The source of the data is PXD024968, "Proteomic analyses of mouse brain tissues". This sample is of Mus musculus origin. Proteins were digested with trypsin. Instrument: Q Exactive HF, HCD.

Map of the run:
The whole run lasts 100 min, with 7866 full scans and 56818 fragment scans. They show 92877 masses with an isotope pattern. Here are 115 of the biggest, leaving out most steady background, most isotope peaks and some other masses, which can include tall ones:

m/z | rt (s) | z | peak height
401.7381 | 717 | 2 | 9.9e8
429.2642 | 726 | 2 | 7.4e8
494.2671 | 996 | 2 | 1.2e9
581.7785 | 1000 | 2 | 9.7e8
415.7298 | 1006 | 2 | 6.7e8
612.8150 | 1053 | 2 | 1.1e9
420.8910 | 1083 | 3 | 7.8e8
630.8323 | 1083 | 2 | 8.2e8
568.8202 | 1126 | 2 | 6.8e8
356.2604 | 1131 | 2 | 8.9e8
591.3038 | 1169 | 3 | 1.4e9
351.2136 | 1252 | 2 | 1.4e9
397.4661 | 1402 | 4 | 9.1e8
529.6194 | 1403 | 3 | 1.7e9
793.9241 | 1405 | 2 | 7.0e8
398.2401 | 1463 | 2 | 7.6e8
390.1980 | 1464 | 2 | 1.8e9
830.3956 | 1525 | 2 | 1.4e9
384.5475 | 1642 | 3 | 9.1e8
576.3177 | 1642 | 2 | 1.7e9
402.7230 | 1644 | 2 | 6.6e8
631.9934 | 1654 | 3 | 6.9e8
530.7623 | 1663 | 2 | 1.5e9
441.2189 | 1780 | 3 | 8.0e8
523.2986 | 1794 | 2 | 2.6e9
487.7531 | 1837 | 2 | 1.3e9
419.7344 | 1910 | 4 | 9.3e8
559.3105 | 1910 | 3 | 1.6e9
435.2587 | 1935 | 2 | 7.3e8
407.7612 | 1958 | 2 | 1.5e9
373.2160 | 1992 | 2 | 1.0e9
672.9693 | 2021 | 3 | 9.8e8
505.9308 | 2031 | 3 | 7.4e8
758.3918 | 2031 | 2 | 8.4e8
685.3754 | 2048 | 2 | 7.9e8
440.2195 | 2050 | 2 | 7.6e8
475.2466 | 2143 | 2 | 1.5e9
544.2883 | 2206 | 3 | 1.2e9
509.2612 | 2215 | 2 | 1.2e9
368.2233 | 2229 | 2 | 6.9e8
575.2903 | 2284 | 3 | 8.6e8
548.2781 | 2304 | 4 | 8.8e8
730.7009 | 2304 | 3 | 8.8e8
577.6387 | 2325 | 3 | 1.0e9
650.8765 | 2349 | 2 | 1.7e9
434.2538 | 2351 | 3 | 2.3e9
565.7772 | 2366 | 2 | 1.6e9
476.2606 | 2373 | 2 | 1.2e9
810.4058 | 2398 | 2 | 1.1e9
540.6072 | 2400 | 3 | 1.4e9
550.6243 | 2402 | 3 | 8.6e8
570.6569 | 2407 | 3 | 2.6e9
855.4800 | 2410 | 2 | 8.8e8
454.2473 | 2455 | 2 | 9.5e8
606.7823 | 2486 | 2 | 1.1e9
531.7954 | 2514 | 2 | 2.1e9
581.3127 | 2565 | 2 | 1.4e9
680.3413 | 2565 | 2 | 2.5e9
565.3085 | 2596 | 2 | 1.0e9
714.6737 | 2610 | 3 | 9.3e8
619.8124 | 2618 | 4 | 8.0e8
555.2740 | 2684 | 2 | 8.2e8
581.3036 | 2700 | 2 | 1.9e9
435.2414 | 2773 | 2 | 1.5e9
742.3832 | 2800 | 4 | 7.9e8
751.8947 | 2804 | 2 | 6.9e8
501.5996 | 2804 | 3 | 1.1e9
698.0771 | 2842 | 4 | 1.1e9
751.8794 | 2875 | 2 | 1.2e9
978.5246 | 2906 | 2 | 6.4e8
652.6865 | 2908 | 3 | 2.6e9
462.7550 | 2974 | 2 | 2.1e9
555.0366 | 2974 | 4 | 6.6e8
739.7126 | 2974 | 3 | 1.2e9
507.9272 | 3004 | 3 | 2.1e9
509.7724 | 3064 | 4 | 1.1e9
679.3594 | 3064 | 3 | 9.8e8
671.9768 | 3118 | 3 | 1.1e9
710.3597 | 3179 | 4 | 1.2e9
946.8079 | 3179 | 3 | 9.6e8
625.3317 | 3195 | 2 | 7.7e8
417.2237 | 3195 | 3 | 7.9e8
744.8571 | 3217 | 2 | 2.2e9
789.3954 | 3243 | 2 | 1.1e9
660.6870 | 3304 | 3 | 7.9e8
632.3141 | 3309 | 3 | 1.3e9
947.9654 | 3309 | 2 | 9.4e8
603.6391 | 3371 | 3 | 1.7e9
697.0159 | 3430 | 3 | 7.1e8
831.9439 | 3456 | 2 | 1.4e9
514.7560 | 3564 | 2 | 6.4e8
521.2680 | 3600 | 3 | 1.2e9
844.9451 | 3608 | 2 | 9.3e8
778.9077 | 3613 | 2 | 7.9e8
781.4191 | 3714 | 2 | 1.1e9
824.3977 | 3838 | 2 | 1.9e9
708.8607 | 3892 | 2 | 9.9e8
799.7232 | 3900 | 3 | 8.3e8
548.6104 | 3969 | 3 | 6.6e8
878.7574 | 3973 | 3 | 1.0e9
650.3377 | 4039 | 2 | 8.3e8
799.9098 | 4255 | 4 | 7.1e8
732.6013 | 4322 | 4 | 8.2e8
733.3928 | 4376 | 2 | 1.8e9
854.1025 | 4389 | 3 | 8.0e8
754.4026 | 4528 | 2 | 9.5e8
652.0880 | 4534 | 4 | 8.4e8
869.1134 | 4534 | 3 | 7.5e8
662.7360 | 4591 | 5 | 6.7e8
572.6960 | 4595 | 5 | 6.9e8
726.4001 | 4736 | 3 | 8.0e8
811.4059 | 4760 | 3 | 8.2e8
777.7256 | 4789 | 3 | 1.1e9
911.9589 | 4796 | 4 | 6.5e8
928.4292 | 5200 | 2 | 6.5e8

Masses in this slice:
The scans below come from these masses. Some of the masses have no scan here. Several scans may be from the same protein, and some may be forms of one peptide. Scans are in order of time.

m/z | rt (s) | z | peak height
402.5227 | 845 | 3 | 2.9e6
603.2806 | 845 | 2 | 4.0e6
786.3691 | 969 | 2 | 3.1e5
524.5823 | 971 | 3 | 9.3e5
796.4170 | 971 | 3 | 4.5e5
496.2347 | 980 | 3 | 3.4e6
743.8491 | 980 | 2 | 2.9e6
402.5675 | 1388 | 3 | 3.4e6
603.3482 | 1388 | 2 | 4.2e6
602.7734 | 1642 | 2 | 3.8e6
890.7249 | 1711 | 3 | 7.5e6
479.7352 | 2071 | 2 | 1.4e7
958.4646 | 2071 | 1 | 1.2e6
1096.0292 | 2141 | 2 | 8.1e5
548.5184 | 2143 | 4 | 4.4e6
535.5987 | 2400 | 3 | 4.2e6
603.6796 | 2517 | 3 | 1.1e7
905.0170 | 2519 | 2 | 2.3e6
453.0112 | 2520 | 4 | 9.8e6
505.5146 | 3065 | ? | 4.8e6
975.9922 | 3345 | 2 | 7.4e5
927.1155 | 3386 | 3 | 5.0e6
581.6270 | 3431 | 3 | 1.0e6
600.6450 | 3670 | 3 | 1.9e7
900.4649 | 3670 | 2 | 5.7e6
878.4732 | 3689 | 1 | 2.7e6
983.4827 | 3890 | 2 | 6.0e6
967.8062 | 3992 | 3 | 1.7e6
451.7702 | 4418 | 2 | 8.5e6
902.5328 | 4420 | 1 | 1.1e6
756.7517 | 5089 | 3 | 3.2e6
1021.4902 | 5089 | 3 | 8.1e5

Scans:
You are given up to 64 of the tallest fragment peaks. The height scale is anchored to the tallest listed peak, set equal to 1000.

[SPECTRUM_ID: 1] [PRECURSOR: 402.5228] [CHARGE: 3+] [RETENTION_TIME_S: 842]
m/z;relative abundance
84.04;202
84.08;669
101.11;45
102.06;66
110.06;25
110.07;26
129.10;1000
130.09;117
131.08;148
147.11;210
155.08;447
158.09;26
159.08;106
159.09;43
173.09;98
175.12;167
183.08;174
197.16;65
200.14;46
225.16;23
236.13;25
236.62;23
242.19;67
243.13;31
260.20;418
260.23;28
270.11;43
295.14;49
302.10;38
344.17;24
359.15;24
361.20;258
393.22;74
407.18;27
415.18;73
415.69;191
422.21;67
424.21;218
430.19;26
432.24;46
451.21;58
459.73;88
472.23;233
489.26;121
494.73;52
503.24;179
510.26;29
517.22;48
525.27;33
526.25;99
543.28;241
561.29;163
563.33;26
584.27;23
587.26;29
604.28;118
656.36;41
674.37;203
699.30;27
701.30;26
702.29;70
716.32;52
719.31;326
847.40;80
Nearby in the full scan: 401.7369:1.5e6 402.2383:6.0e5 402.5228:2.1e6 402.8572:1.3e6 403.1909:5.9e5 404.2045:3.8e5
Proposed peptides:
1. EASAKDDQWR [very high, 99%]
Protein: Myomesin-1 (Myom1, Q62234)
Interpreted peaks: 84.04 -> Imm-E-H2O; 84.08 -> Imm-K-NH3; 101.11 -> Imm-K; 102.06 -> a(1); 158.09 -> y(1)-NH3; 159.09 -> Imm-W; 173.09 -> a(2); 175.12 -> y(1); 183.08 -> b(2)-H2O; 236.62 -> y(3)-NH3^2; 270.11 -> b(3)-H2O; 344.17 -> y(2)-NH3; 359.15 -> b(4); 361.20 -> y(2); 415.69 -> y(6)-NH3^2; 424.21 -> y(6)^2; 430.19 -> AKDD internal; 451.21 -> y(7)-NH3^2; 459.73 -> y(7)^2; 472.23 -> y(3)-NH3; 489.26 -> y(3); 494.73 -> y(8)-NH3^2; 503.24 -> y(8)^2; 587.26 -> y(4)-NH3; 604.28 -> y(4); 699.30 -> b(7)-H2O; 701.30 -> y(5)-H2O; 702.29 -> y(5)-NH3; 719.31 -> y(5); 847.40 -> y(6)
Probably mixed in: KLEGDLK [z=2] - 147.11 -> y(1); 242.19 -> b(2); 260.20 -> y(2); 432.24 -> y(4); 543.28 -> b(5); 561.29 -> y(5); 656.36 -> b(6); 674.37 -> y(6)

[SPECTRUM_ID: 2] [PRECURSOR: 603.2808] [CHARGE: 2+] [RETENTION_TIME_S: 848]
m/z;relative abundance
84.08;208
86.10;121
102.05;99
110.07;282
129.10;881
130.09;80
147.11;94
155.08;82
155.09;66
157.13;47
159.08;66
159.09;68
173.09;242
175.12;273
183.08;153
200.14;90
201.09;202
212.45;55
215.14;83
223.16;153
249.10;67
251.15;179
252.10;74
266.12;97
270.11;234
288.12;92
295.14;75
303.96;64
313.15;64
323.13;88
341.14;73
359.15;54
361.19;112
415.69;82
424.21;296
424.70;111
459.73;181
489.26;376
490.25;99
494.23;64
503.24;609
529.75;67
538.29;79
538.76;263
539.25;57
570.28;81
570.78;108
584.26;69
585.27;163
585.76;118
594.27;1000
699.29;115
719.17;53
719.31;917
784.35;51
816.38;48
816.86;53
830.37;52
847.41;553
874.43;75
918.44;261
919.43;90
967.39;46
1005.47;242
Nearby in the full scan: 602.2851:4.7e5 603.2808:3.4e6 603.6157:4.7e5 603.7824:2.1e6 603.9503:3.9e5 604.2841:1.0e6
Same neutral mass as scan 1, in a different charge state and at about the same time. Shared peaks include that scan's y(1), y(2), y(3), y(5), y(6), y(6)^2, y(7)^2 and y(8)^2.
Proposed peptides:
1. EASAKDDQWR [very high, 99%]
Protein: Myomesin-1 (Myom1, Q62234)
Interpreted peaks: 84.08 -> Imm-K-NH3; 102.05 -> a(1); 159.08 -> AS internal; 159.09 -> Imm-W; 173.09 -> a(2); 175.12 -> y(1); 183.08 -> b(2)-H2O; 200.14 -> AK internal; 201.09 -> b(2); 270.11 -> b(3)-H2O; 288.12 -> b(3); 341.14 -> b(4)-H2O; 359.15 -> b(4); 361.19 -> y(2); 415.69 -> y(6)-NH3^2; 424.21 -> y(6)^2; 459.73 -> y(7)^2; 489.26 -> y(3); 494.23 -> y(8)-H2O^2; 503.24 -> y(8)^2; 529.75 -> y(9)-H2O^2; 538.76 -> y(9)^2; 584.26 -> b(6)-H2O; 594.27 -> p-H2O^2; 699.29 -> b(7)-H2O; 719.31 -> y(5); 830.37 -> y(6)-NH3; 847.41 -> y(6); 918.44 -> y(7); 1005.47 -> y(8)

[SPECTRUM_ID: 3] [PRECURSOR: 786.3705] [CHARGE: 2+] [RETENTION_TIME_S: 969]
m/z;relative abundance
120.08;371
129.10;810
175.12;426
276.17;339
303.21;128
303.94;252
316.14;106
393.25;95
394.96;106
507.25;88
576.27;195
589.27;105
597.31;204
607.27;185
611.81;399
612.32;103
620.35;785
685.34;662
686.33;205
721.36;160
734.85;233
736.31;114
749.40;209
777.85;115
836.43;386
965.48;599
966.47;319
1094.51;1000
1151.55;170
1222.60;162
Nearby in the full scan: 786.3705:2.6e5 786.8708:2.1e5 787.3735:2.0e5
Proposed peptides:
1. SDFKEESEPGYKR [very high, 99%]
Protein: Glutamine--tRNA ligase (Qars1, Q8BML9)
Interpreted peaks: 120.08 -> Imm-F; 175.12 -> y(1); 276.17 -> FK internal; 303.21 -> y(2); 589.27 -> b(5)-H2O; 607.27 -> b(5); 611.81 -> y(10)^2; 620.35 -> y(5); 685.34 -> y(11)^2; 736.31 -> b(6); 749.40 -> y(6); 777.85 -> p-NH3^2; 836.43 -> y(7); 965.48 -> y(8); 1094.51 -> y(9); 1222.60 -> y(10)

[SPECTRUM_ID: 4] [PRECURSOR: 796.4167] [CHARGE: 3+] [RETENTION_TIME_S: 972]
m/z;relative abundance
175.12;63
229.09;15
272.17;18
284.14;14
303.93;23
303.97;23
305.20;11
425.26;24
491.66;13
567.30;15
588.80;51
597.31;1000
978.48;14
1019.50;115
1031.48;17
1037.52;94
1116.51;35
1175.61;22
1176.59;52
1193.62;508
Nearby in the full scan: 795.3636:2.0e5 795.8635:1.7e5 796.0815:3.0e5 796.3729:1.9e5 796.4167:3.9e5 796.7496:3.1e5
Proposed peptides: no peptide assigned

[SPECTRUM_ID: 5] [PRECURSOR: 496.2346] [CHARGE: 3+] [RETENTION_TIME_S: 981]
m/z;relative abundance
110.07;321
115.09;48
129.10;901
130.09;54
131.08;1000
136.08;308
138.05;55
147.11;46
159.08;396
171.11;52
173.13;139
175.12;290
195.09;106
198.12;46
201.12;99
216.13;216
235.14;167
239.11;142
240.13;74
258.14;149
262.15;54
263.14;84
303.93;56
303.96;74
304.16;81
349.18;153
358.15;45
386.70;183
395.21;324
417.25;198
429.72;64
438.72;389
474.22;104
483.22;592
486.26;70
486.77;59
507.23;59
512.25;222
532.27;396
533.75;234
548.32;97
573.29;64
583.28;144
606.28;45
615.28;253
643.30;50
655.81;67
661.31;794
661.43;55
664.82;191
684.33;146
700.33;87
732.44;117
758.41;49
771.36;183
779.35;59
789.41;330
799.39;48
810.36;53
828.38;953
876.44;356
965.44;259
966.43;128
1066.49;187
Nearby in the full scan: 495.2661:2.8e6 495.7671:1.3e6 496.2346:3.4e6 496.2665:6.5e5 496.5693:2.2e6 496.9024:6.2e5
Proposed peptides:
1. SAVYTHGSTAYSSR [very high, 99%]
Protein: Myomesin-1 (Myom1, Q62234)
Interpreted peaks: 110.07 -> Imm-H; 131.08 -> a(2); 136.08 -> Imm-Y; 159.08 -> b(2); 171.11 -> AV internal; 175.12 -> y(1); 195.09 -> HG internal; 235.14 -> VY-CO internal; 239.11 -> TH internal; 240.13 -> b(3)-H2O; 258.14 -> b(3); 262.15 -> y(2); 263.14 -> VY internal; 349.18 -> y(3); 474.22 -> y(9)-H2O^2; 483.22 -> y(9)^2; 512.25 -> y(4); 533.75 -> y(10)^2; 583.28 -> y(5); 606.28 -> y(11)-H2O^2; 615.28 -> y(11)^2; 655.81 -> y(12)-H2O^2; 664.82 -> y(12)^2; 684.33 -> y(6); 700.33 -> y(13)^2; 771.36 -> y(7); 810.36 -> y(8)-H2O; 828.38 -> y(8); 965.44 -> y(9); 1066.49 -> y(10)

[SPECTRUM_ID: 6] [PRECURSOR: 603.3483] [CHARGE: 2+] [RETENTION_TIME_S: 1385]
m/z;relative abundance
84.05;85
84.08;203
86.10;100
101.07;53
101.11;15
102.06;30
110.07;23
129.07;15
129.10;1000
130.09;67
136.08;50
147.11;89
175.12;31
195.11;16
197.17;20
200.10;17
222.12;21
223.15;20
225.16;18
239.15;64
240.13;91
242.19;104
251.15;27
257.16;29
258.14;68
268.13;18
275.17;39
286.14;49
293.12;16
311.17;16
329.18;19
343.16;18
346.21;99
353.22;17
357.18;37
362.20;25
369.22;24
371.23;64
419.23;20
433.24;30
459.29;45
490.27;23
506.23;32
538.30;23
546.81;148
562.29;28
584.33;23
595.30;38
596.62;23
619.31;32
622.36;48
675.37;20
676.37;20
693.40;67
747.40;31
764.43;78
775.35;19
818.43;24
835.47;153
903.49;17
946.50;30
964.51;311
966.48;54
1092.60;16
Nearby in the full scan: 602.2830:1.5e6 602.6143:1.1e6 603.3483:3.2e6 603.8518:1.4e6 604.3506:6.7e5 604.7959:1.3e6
Proposed peptides:
1. IKEAAAYIAQK [very high, 99%]
Protein: Myomesin-1 (Myom1, Q62234)
Interpreted peaks: 84.05 -> Imm-E-H2O; 84.08 -> Imm-K-NH3; 86.10 -> Imm-L/I; 101.07 -> Imm-Q; 101.11 -> Imm-K; 102.06 -> Imm-E; 129.10 -> y(1)-H2O; 130.09 -> y(1)-NH3; 136.08 -> Imm-Y; 147.11 -> y(1); 200.10 -> AQ internal; 225.16 -> b(2)-NH3; 242.19 -> b(2); 257.16 -> y(2)-H2O; 258.14 -> y(2)-NH3; 275.17 -> y(2); 329.18 -> y(3)-NH3; 343.16 -> EAAA internal; 346.21 -> y(3); 353.22 -> b(3)-H2O; 371.23 -> b(3); 419.23 -> AAYI internal; 459.29 -> y(4); 538.30 -> y(10)-NH3^2; 546.81 -> y(10)^2; 622.36 -> y(5); 676.37 -> y(6)-NH3; 693.40 -> y(6); 747.40 -> b(7); 764.43 -> y(7); 818.43 -> y(8)-NH3; 835.47 -> y(8); 946.50 -> y(9)-H2O; 964.51 -> y(9); 1092.60 -> y(10)

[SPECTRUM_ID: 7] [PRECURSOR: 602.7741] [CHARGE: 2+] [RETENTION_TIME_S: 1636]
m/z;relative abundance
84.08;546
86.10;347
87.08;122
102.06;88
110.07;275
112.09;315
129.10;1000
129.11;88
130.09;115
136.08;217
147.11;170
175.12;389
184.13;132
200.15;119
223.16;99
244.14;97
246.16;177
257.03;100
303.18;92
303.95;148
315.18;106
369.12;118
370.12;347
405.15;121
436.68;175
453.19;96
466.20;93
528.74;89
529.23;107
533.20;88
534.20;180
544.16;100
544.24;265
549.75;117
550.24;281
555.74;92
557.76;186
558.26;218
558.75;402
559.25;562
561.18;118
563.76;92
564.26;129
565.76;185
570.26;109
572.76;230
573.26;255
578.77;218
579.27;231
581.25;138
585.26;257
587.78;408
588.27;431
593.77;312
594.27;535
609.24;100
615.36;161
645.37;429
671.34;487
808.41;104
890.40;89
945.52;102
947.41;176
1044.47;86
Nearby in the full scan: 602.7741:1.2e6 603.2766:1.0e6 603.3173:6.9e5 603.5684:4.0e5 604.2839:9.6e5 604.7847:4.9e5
Proposed peptides: none found

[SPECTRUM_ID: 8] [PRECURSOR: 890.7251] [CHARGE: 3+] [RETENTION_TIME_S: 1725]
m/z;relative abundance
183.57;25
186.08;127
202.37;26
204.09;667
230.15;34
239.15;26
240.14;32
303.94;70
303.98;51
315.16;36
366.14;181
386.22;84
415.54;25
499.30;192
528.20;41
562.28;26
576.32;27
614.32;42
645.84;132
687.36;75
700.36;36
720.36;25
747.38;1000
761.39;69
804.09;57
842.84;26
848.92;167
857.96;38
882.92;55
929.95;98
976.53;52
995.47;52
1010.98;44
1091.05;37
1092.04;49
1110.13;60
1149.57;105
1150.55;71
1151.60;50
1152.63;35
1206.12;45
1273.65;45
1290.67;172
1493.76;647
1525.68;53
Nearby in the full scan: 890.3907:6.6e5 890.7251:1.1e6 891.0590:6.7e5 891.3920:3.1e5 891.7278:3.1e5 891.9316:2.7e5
Proposed peptides: no peptide assigned

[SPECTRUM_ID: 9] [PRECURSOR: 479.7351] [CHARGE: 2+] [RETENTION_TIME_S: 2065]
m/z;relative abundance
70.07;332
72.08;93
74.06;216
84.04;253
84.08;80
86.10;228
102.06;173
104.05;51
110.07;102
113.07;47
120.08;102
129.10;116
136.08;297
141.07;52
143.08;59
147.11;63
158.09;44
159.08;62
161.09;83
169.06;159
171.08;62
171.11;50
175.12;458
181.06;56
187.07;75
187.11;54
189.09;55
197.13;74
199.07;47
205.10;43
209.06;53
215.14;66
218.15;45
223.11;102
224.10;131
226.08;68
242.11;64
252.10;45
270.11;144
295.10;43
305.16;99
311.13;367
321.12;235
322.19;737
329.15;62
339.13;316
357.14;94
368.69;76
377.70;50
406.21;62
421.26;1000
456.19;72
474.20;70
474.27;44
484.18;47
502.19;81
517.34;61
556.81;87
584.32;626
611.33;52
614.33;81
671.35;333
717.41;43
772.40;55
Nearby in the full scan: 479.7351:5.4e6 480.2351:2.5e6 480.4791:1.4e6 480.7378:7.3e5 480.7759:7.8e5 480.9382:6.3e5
Proposed peptides:
1. EGTSYVFR [very high, 99%]
Protein: Myomesin-1 (Myom1, Q62234)
Interpreted peaks: 72.08 -> Imm-V; 74.06 -> Imm-T; 84.04 -> Imm-E-H2O; 102.06 -> a(1); 120.08 -> Imm-F; 136.08 -> Imm-Y; 158.09 -> y(1)-NH3; 159.08 -> a(2); 161.09 -> TS-CO internal; 169.06 -> b(2)-H2O; 171.08 -> TS-H2O internal; 175.12 -> y(1); 187.07 -> b(2); 189.09 -> TS internal; 270.11 -> b(3)-H2O; 305.16 -> y(2)-NH3; 322.19 -> y(2); 357.14 -> b(4)-H2O; 377.70 -> y(6)-H2O^2; 406.21 -> y(7)-H2O^2; 421.26 -> y(3); 584.32 -> y(4); 671.35 -> y(5); 772.40 -> y(6)

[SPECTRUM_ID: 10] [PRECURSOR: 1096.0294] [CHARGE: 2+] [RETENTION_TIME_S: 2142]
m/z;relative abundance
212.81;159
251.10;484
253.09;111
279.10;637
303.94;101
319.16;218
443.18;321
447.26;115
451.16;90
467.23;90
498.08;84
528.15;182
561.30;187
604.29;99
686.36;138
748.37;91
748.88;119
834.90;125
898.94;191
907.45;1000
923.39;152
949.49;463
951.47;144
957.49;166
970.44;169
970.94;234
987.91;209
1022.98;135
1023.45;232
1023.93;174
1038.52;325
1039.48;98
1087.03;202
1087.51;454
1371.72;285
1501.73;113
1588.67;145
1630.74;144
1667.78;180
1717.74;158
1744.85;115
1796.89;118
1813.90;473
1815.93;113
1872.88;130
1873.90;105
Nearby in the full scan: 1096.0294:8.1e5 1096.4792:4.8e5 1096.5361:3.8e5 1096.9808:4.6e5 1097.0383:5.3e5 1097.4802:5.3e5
Proposed peptides:
1. DYVPTEDSPRLEVENKGDK [very high, 99%]
Protein: Myomesin-1 (Myom1, Q62234)
Interpreted peaks: 251.10 -> a(2); 279.10 -> b(2); 319.16 -> y(3); 443.18 -> PTED internal; 447.26 -> y(4); 561.30 -> y(5); 686.36 -> y(12)^2; 898.94 -> y(16)-NH3^2; 907.45 -> y(16)^2; 1022.98 -> b(18)^2; 1038.52 -> y(18)^2; 1087.03 -> p-H2O^2; 1087.51 -> p-NH3^2; 1371.72 -> y(12); 1501.73 -> b(13); 1630.74 -> b(14); 1796.89 -> y(16)-NH3; 1813.90 -> y(16); 1872.88 -> b(16)

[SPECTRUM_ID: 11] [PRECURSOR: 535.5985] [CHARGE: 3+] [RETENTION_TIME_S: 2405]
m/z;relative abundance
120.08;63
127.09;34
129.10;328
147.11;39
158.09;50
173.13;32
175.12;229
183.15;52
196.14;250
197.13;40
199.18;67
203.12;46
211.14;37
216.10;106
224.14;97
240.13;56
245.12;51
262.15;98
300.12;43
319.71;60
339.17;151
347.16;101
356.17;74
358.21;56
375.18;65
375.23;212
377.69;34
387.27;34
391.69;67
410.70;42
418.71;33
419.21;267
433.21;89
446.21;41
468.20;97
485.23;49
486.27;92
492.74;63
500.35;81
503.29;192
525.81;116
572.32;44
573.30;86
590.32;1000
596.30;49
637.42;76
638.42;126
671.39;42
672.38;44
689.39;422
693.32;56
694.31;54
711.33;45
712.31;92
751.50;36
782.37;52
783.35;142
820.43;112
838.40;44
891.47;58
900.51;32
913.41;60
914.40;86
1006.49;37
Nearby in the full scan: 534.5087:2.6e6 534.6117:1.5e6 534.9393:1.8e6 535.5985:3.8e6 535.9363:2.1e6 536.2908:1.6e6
Proposed peptides: not identified

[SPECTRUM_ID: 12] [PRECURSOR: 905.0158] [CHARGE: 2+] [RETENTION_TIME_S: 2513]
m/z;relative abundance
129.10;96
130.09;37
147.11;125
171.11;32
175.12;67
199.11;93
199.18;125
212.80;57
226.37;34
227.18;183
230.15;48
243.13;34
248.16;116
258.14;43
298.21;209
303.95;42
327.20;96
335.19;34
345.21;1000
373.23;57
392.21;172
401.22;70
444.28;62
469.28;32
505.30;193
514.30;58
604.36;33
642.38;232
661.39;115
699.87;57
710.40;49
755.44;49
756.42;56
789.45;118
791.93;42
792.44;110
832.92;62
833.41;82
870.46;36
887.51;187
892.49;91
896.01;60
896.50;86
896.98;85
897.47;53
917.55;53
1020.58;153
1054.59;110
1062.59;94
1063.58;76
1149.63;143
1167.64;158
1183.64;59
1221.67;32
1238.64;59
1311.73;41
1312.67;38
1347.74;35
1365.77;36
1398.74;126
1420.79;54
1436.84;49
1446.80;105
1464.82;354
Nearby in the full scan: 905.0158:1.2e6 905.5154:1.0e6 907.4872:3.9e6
Proposed peptides:
1. LLALSQEHKFPTVPTK [very high, 99%]
Protein: Myomesin-1 (Myom1, Q62234)
Interpreted peaks: 129.10 -> y(1)-H2O; 130.09 -> y(1)-NH3; 147.11 -> y(1); 171.11 -> PT-CO internal; 199.11 -> PT internal; 199.18 -> a(2); 227.18 -> b(2); 230.15 -> y(2)-H2O; 248.16 -> y(2); 298.21 -> b(3); 327.20 -> y(3)-H2O; 345.21 -> y(3); 373.23 -> KFP internal; 444.28 -> y(4); 642.38 -> y(6); 699.87 -> y(12)^2; 755.44 -> b(7); 756.42 -> y(13)^2; 789.45 -> y(7); 791.93 -> y(14)^2; 892.49 -> b(8); 896.01 -> p-H2O^2; 896.50 -> p-NH3^2; 917.55 -> y(8); 1020.58 -> b(9); 1054.59 -> y(9); 1149.63 -> b(10)-H2O; 1167.64 -> b(10); 1183.64 -> y(10); 1347.74 -> b(12)-H2O; 1365.77 -> b(12); 1398.74 -> y(12); 1446.80 -> b(13)-H2O; 1464.82 -> b(13)

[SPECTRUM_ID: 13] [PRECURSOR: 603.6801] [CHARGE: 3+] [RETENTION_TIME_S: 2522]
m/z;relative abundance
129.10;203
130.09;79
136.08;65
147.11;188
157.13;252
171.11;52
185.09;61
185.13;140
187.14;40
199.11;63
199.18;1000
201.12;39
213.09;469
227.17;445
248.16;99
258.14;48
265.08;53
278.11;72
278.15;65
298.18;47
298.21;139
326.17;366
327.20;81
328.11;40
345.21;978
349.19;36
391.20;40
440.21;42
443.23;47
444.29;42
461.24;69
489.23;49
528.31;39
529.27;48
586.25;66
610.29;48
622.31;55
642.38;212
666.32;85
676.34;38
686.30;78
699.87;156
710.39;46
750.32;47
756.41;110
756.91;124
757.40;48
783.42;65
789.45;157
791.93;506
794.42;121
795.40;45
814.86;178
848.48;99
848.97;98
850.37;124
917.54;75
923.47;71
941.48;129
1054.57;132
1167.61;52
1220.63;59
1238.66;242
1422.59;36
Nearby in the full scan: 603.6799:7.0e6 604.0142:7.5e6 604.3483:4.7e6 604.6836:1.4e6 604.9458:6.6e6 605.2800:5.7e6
Same neutral mass as scan 12, at another charge and at about the same time. Recurring here: that scan's y(2), y(3), y(6), y(7), y(8), y(12)^2, y(13)^2 and y(14)^2.
Proposed peptides:
1. LLALSQEHKFPTVPTK [very high, 99%]
Protein: Myomesin-1 (Myom1, Q62234)
Interpreted peaks: 129.10 -> y(1)-H2O; 130.09 -> y(1)-NH3; 147.11 -> y(1); 157.13 -> LA-CO internal; 171.11 -> PT-CO internal; 185.13 -> LA internal; 199.11 -> PT internal; 199.18 -> a(2); 201.12 -> LS internal; 227.17 -> b(2); 248.16 -> y(2); 298.18 -> PTV internal; 298.21 -> b(3); 327.20 -> y(3)-H2O; 345.21 -> y(3); 528.31 -> y(5)-NH3; 642.38 -> y(6); 699.87 -> y(12)^2; 756.41 -> y(13)^2; 756.91 -> y(13)^2+i; 783.42 -> y(14)-NH3^2; 789.45 -> y(7); 791.93 -> y(14)^2; 848.48 -> y(15)^2; 917.54 -> y(8)

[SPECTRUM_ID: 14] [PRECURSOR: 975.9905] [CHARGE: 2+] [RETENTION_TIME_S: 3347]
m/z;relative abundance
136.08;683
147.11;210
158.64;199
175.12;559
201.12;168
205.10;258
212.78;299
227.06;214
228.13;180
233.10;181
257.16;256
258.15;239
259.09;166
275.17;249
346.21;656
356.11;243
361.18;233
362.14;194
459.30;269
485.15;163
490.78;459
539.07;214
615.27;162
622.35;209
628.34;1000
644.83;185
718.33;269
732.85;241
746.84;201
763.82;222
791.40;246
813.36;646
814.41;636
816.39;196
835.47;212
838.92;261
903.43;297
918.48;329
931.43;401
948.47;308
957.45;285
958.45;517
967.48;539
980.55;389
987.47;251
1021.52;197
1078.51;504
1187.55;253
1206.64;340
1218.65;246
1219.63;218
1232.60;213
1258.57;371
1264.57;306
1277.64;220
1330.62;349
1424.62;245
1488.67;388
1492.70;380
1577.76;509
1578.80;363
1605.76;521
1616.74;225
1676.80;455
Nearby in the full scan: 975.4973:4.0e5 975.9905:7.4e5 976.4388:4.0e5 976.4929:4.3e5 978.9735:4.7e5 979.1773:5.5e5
Against scan 6, this peptide measures about 745.28 Da heavier. The peaks in common include scan 6's y(1), y(2), y(3), y(4), y(5) and y(8). Moved by the same mass: scan 6's b(2) to 987.47 (b(8) here), b(7) to 1492.70 (b(13) here).
Proposed peptides:
1. DSEEERIKEAAAYIAQK [very high, 99%]
Protein: Myomesin-1 (Myom1, Q62234)
Interpreted peaks: 136.08 -> Imm-Y; 147.11 -> y(1); 257.16 -> y(2)-H2O; 258.15 -> y(2)-NH3; 275.17 -> y(2); 346.21 -> y(3); 459.30 -> y(4); 622.35 -> y(5); 746.84 -> b(13)^2; 835.47 -> y(8); 838.92 -> b(15)^2; 918.48 -> y(16)^2; 967.48 -> p-NH3^2; 987.47 -> b(8); 1187.55 -> b(10); 1258.57 -> b(11); 1492.70 -> b(13); 1605.76 -> b(14); 1676.80 -> b(15)

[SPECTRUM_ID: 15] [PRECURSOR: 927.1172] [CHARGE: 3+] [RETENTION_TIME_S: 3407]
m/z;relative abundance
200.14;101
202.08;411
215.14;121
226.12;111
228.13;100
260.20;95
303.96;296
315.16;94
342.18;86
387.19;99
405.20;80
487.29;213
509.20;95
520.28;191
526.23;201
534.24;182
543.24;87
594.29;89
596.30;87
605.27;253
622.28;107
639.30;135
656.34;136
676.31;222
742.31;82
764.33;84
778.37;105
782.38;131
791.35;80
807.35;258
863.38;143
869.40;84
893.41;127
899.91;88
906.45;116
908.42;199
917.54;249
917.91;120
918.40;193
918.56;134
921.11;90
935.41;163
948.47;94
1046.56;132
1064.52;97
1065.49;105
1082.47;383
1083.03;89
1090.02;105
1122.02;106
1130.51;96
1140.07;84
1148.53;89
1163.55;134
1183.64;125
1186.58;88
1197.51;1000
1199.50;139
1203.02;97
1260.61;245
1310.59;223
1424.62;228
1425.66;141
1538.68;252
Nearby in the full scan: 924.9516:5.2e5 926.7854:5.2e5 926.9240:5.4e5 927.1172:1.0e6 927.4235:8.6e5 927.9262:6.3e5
Proposed peptides: none found

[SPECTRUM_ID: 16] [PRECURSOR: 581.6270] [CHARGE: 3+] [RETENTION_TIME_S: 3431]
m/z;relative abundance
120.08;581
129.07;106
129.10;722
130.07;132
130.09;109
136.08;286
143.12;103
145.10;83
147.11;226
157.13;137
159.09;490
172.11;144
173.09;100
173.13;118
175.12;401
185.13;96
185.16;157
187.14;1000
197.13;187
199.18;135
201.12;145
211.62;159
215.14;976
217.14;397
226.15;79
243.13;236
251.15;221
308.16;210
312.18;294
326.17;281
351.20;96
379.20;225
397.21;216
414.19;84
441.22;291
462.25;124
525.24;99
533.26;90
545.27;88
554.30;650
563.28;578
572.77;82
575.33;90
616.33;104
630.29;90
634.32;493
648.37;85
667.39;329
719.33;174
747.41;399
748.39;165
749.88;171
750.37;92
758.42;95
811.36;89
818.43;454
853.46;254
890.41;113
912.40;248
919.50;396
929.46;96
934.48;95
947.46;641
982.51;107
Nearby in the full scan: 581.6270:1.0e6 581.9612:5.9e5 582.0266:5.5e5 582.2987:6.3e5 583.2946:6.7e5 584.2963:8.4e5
Proposed peptides:
1. MIKEQMEWLIEHR [very high, 99%]
Protein: Cullin-5 (Cul5, Q9D5V5)
Interpreted peaks: 159.09 -> Imm-W; 175.12 -> y(1); 217.14 -> a(2); 312.18 -> y(2); 441.22 -> y(3); 554.30 -> y(4); 667.39 -> y(5); 749.88 -> y(11)^2; 853.46 -> y(6); 890.41 -> b(7); 982.51 -> y(7)

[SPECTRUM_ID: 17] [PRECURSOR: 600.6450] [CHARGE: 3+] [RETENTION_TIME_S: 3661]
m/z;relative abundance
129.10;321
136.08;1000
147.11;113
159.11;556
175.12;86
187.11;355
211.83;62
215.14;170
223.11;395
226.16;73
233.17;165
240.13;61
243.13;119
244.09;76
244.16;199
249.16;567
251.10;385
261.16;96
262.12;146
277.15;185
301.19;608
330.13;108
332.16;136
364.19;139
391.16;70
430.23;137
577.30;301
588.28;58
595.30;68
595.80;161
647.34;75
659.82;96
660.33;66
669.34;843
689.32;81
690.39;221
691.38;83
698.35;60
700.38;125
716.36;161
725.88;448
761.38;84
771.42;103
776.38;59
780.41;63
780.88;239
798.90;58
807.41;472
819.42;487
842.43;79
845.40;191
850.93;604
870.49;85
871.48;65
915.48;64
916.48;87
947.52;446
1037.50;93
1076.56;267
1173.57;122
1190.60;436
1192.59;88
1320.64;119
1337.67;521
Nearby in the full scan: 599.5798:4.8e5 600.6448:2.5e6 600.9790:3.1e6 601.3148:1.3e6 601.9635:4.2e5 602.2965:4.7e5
Proposed peptides:
1. VSYIFNEKEIFEGPK [very high, 99%]
Protein: Myomesin-1 (Myom1, Q62234)
Interpreted peaks: 129.10 -> y(1)-H2O; 136.08 -> Imm-Y; 147.11 -> y(1); 159.11 -> a(2); 187.11 -> b(2); 215.14 -> EI-CO internal; 223.11 -> SY-CO internal; 226.16 -> y(2)-H2O; 233.17 -> IF-CO internal; 243.13 -> EI internal; 244.09 -> NE internal; 244.16 -> y(2); 249.16 -> YI-CO internal; 251.10 -> SY internal; 261.16 -> IF internal; 262.12 -> FN internal; 277.15 -> YI internal; 301.19 -> y(3); 332.16 -> b(3)-H2O; 364.19 -> SYI internal; 391.16 -> FNE internal; 430.23 -> y(4); 577.30 -> y(5); 595.80 -> y(10)^2; 660.33 -> y(11)-H2O^2; 669.34 -> y(11)^2; 725.88 -> y(12)^2; 798.90 -> y(13)-NH3^2; 807.41 -> y(13)^2; 819.42 -> y(7); 850.93 -> y(14)^2; 947.52 -> y(8); 1076.56 -> y(9); 1173.57 -> y(10)-NH3; 1190.60 -> y(10); 1320.64 -> y(11)-NH3; 1337.67 -> y(11)

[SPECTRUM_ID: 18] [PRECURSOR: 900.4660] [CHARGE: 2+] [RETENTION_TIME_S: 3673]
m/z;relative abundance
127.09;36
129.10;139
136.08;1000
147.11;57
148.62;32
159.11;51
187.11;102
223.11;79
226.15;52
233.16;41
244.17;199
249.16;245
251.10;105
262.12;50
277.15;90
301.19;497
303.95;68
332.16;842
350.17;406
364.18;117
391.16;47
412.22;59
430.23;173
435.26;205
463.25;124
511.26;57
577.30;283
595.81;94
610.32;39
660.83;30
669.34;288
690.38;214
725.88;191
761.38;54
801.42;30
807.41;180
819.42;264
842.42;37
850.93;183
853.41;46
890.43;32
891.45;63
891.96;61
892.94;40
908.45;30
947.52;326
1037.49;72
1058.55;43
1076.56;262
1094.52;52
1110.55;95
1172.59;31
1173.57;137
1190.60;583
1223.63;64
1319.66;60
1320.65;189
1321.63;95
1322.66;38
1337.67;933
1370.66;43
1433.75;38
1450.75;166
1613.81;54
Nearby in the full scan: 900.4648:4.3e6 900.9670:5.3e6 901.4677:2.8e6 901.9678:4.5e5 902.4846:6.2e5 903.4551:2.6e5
The same neutral mass as scan 17, in a different charge state and at about the same time. Shared peaks include that scan's y(9), y(10), y(10)^2, y(11), y(11)^2, y(12)^2, y(13)^2 and y(14)^2.
Proposed peptides:
1. VSYIFNEKEIFEGPK [very high, 99%]
Protein: Myomesin-1 (Myom1, Q62234)
Interpreted peaks: 129.10 -> y(1)-H2O; 136.08 -> Imm-Y; 147.11 -> y(1); 159.11 -> a(2); 187.11 -> b(2); 223.11 -> SY-CO internal; 226.15 -> y(2)-H2O; 244.17 -> y(2); 249.16 -> YI-CO internal; 251.10 -> SY internal; 262.12 -> FN internal; 277.15 -> YI internal; 301.19 -> y(3); 332.16 -> b(3)-H2O; 350.17 -> b(3); 364.18 -> SYI internal; 391.16 -> FNE internal; 412.22 -> y(4)-H2O; 430.23 -> y(4); 435.26 -> a(4); 463.25 -> b(4); 511.26 -> SYIF internal; 577.30 -> y(5); 595.81 -> y(10)^2; 610.32 -> b(5); 660.83 -> y(11)-NH3^2; 669.34 -> y(11)^2; 690.38 -> y(6); 725.88 -> y(12)^2; 801.42 -> y(7)-H2O; 807.41 -> y(13)^2; 819.42 -> y(7); 842.42 -> y(14)-NH3^2; 850.93 -> y(14)^2; 853.41 -> b(7); 891.96 -> p-NH3^2; 947.52 -> y(8); 1058.55 -> y(9)-H2O; 1076.56 -> y(9); 1110.55 -> b(9); 1172.59 -> y(10)-H2O; 1173.57 -> y(10)-NH3; 1190.60 -> y(10); 1223.63 -> b(10); 1319.66 -> y(11)-H2O; 1320.65 -> y(11)-NH3; 1337.67 -> y(11); 1450.75 -> y(12); 1613.81 -> y(13)

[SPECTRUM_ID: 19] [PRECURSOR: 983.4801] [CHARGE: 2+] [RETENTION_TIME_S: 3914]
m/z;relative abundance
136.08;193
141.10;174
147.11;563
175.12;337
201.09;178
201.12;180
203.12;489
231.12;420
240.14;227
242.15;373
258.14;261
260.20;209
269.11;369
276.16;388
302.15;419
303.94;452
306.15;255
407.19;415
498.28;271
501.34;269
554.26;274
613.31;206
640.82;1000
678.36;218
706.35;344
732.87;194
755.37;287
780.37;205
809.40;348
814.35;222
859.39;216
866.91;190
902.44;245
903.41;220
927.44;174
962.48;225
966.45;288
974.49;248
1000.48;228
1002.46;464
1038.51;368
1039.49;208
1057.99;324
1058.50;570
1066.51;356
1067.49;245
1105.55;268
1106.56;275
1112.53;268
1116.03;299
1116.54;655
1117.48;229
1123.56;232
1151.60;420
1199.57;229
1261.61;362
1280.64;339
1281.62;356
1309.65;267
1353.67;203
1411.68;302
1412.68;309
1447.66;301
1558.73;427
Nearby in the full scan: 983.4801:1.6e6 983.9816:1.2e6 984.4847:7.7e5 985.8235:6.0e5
Proposed peptides:
1. MHIDRNTGIIEMFMEK at M+1 [very high, 99%]
Protein: Myomesin-1 (Myom1, Q62234)
Interpreted peaks: 147.11 -> y(1); 258.14 -> y(2)-H2O; 269.11 -> b(2); 276.16 -> y(2); 407.19 -> y(3); 554.26 -> y(4); 640.82 -> b(11)^2; 706.35 -> b(12)^2; 814.35 -> y(6); 1038.51 -> b(9); 1151.60 -> b(10); 1280.64 -> b(11); 1411.68 -> b(12); 1412.68 -> b(12)+i; 1558.73 -> b(13)

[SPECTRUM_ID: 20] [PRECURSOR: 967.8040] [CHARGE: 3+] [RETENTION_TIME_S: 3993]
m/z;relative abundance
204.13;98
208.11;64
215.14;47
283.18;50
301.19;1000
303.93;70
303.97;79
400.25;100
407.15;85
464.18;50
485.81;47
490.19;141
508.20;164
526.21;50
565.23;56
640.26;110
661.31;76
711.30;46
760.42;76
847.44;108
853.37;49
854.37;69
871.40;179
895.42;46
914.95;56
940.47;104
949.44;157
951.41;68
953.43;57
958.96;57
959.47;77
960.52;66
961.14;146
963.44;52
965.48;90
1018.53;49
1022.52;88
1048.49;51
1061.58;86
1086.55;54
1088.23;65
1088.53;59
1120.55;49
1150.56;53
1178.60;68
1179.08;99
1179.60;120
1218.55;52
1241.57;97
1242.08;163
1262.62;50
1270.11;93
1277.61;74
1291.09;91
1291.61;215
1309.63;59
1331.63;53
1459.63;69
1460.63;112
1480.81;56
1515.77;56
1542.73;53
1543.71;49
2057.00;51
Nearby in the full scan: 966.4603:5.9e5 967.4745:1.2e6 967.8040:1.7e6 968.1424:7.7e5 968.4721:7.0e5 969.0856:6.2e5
Proposed peptides:
1. QPDTTGGAEITGYYVNYREVVGEVPGK at M+2 [low, 50%]
2. Q[+0.9840]PDTTGGAEITGYYVNYREVVGEVPGK at M+1 [very low, 35%]
Either deamidation, or the instrument picked a heavier isotope.
Protein: Myomesin-1 (Myom1, Q62234)
Interpreted peaks for the leading candidate: 204.13 -> y(2); 208.11 -> b(2)-H2O; 215.14 -> IT internal; 301.19 -> y(3); 400.25 -> y(4); 526.21 -> b(5)-NH3; 640.26 -> b(7)-NH3; 711.30 -> b(8)-NH3; 914.95 -> y(16)^2; 953.43 -> b(10)-NH3; 961.14 -> p-H2O^3; 965.48 -> y(17)^2; 1086.55 -> y(19)^2; 1150.56 -> y(21)^2; 1179.08 -> y(22)^2; 1241.57 -> b(23)-H2O^2; 1242.08 -> b(23)-NH3^2; 1291.09 -> b(24)-H2O^2; 1291.61 -> b(24)-NH3^2

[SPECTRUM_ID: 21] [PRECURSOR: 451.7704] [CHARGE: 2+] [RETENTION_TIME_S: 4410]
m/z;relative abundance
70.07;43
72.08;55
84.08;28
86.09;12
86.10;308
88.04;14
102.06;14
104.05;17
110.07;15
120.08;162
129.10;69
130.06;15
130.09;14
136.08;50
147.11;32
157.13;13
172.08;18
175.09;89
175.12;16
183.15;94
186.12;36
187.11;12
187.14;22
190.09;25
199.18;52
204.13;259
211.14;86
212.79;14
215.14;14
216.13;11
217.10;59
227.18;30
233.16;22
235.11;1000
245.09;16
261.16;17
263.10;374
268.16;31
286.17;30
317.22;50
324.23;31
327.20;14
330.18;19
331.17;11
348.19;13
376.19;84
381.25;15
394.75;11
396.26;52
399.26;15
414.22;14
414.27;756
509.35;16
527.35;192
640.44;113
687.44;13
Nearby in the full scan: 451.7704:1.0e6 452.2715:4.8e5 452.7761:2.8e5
Proposed peptides:
1. DFLIPIGK [very high, 99%]
Protein: Pyruvate dehydrogenase E1 component subunit beta, mitochondrial (Pdhb, Q9D051)
Interpreted peaks: 70.07 -> Imm-P; 84.08 -> Imm-K-NH3; 86.10 -> Imm-L/I; 88.04 -> a(1); 120.08 -> Imm-F; 129.10 -> y(1)-H2O; 130.09 -> y(1)-NH3; 147.11 -> y(1); 183.15 -> IP-CO internal; 186.12 -> y(2)-H2O; 187.11 -> y(2)-NH3; 199.18 -> LI-CO internal; 204.13 -> y(2); 211.14 -> IP internal; 227.18 -> LI internal; 233.16 -> FL-CO internal; 235.11 -> a(2); 245.09 -> b(2)-H2O; 261.16 -> FL internal; 263.10 -> b(2); 268.16 -> PIG internal; 317.22 -> y(3); 324.23 -> LIP internal; 348.19 -> a(3); 376.19 -> b(3); 381.25 -> IPIG internal; 396.26 -> y(4)-H2O; 414.27 -> y(4); 527.35 -> y(5); 640.44 -> y(6)

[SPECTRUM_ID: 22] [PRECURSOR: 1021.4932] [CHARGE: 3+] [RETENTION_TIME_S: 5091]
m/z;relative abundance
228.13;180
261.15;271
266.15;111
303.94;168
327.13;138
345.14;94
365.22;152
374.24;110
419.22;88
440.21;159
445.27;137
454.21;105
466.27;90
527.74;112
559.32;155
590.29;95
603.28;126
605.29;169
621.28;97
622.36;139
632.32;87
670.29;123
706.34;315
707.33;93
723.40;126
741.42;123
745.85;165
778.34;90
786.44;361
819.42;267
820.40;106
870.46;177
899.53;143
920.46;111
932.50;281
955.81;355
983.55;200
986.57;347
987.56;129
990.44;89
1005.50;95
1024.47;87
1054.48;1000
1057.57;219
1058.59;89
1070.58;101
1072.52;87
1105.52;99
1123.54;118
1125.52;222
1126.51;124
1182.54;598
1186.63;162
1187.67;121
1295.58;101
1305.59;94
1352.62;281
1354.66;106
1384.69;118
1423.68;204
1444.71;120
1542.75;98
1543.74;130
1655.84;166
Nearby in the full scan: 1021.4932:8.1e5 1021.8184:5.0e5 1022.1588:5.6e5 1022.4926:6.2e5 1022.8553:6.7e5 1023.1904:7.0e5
Proposed peptides:
1. ENTLYQFQVSAMNIAGLGAPSTVSEC[+57.0215]FK [high, 90%]
Protein: Myomesin-1 (Myom1, Q62234)
Interpreted peaks: 228.13 -> GLG internal; 327.13 -> b(3)-H2O; 345.14 -> b(3); 440.21 -> b(4)-H2O; 454.21 -> y(3); 527.74 -> y(9)^2; 603.28 -> b(5)-H2O; 621.28 -> b(5); 670.29 -> y(5); 1024.47 -> b(8); 1054.48 -> y(9); 1105.52 -> b(9)-H2O; 1123.54 -> b(9); 1125.52 -> y(10); 1182.54 -> y(11); 1352.62 -> y(13); 1423.68 -> y(14)

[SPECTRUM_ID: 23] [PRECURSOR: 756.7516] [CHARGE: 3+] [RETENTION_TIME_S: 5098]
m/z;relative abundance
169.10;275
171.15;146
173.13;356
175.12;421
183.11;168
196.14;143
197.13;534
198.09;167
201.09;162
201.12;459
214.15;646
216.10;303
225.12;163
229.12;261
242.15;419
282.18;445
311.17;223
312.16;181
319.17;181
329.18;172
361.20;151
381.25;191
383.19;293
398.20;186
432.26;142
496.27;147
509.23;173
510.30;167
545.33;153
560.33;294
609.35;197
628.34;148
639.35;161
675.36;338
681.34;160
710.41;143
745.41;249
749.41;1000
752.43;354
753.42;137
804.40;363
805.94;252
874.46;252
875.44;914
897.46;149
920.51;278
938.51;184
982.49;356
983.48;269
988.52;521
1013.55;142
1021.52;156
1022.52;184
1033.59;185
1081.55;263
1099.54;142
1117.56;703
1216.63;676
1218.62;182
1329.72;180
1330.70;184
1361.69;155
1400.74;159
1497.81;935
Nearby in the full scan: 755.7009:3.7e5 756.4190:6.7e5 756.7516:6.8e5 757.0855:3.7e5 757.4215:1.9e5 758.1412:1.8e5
Proposed peptides:
1. QLSQSLLPAIVELAEDAKWR at M+1 [high, 90%]
Protein: Serine/threonine-protein phosphatase 2A 65 kDa regulatory subunit A alpha isoform (Ppp2r1a, Q76MZ3) (or a close relative)
Interpreted peaks: 169.10 -> PA internal; 173.13 -> LS-CO internal; 175.12 -> y(1); 183.11 -> LS-H2O internal; 198.09 -> SQ-H2O internal; 201.09 -> AE internal; 201.12 -> LS internal; 214.15 -> a(2); 216.10 -> SQ internal; 225.12 -> b(2)-NH3; 229.12 -> VE internal; 242.15 -> b(2); 282.18 -> LPA internal; 311.17 -> b(3)-H2O; 312.16 -> b(3)-NH3; 329.18 -> b(3); 361.20 -> y(2); 381.25 -> PAIV internal; 510.30 -> PAIVE internal; 560.33 -> y(4); 639.35 -> b(6)-H2O; 675.36 -> y(5); 749.41 -> y(13)^2; 752.43 -> b(7)-H2O; 753.42 -> b(7)-NH3; 804.40 -> y(6); 805.94 -> y(14)^2; 875.44 -> y(7); 920.51 -> b(9)-H2O; 988.52 -> y(8); 1013.55 -> y(18)^2; 1033.59 -> b(10)-H2O; 1099.54 -> y(9)-H2O; 1117.56 -> y(9); 1216.63 -> y(10); 1329.72 -> y(11); 1400.74 -> y(12); 1497.81 -> y(13)

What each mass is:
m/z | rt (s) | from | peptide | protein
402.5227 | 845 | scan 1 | EASAKDDQWR | Myom1
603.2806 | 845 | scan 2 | EASAKDDQWR | Myom1
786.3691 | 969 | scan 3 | SDFKEESEPGYKR | Qars1
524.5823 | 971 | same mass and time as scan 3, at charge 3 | SDFKEESEPGYKR | Qars1
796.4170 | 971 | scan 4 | unassigned | -
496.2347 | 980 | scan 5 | SAVYTHGSTAYSSR | Myom1
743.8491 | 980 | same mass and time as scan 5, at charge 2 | SAVYTHGSTAYSSR | Myom1
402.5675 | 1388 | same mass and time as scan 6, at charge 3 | IKEAAAYIAQK | Myom1
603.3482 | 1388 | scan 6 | IKEAAAYIAQK | Myom1
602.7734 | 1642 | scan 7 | unassigned | -
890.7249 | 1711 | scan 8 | unassigned | -
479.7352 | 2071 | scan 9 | EGTSYVFR | Myom1
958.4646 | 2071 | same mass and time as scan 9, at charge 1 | EGTSYVFR | Myom1
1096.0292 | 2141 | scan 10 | DYVPTEDSPRLEVENKGDK | Myom1
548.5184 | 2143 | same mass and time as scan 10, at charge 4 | DYVPTEDSPRLEVENKGDK | Myom1
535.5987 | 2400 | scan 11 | unassigned | -
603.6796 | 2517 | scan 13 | LLALSQEHKFPTVPTK | Myom1
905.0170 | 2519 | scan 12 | LLALSQEHKFPTVPTK | Myom1
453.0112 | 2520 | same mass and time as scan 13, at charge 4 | LLALSQEHKFPTVPTK | Myom1
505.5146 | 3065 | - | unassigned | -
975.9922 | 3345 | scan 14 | DSEEERIKEAAAYIAQK | Myom1
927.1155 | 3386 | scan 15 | unassigned | -
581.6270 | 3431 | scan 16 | MIKEQMEWLIEHR | Cul5
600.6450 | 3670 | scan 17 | VSYIFNEKEIFEGPK | Myom1
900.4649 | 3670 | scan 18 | VSYIFNEKEIFEGPK | Myom1
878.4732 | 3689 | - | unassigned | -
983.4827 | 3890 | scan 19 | MHIDRNTGIIEMFMEK at M+1 | Myom1
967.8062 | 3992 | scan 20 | QPDTTGGAEITGYYVNYREVVGEVPGK at M+2 (uncertain) | Myom1
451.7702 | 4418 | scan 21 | DFLIPIGK | Pdhb
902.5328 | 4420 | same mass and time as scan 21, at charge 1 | DFLIPIGK | Pdhb
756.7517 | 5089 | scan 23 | QLSQSLLPAIVELAEDAKWR at M+1 | Ppp2r1a (or a close relative)
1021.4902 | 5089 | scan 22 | ENTLYQFQVSAMNIAGLGAPSTVSEC[+57.0215]FK | Myom1

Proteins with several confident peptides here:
- Scans 1, 2, 5, 6, 9, 10, 12, 13, 14, 17, 18, 19, 20 and 22: 11 peptides of Myomesin-1 (Myom1, Q62234). These scans cover residues 36-49, 164-180, 938-964, 985-1012, 1061-1070, 1089-1096, 1156-1174, 1214-1229, 1257-1271 and 1274-1289 of its 1667 residues.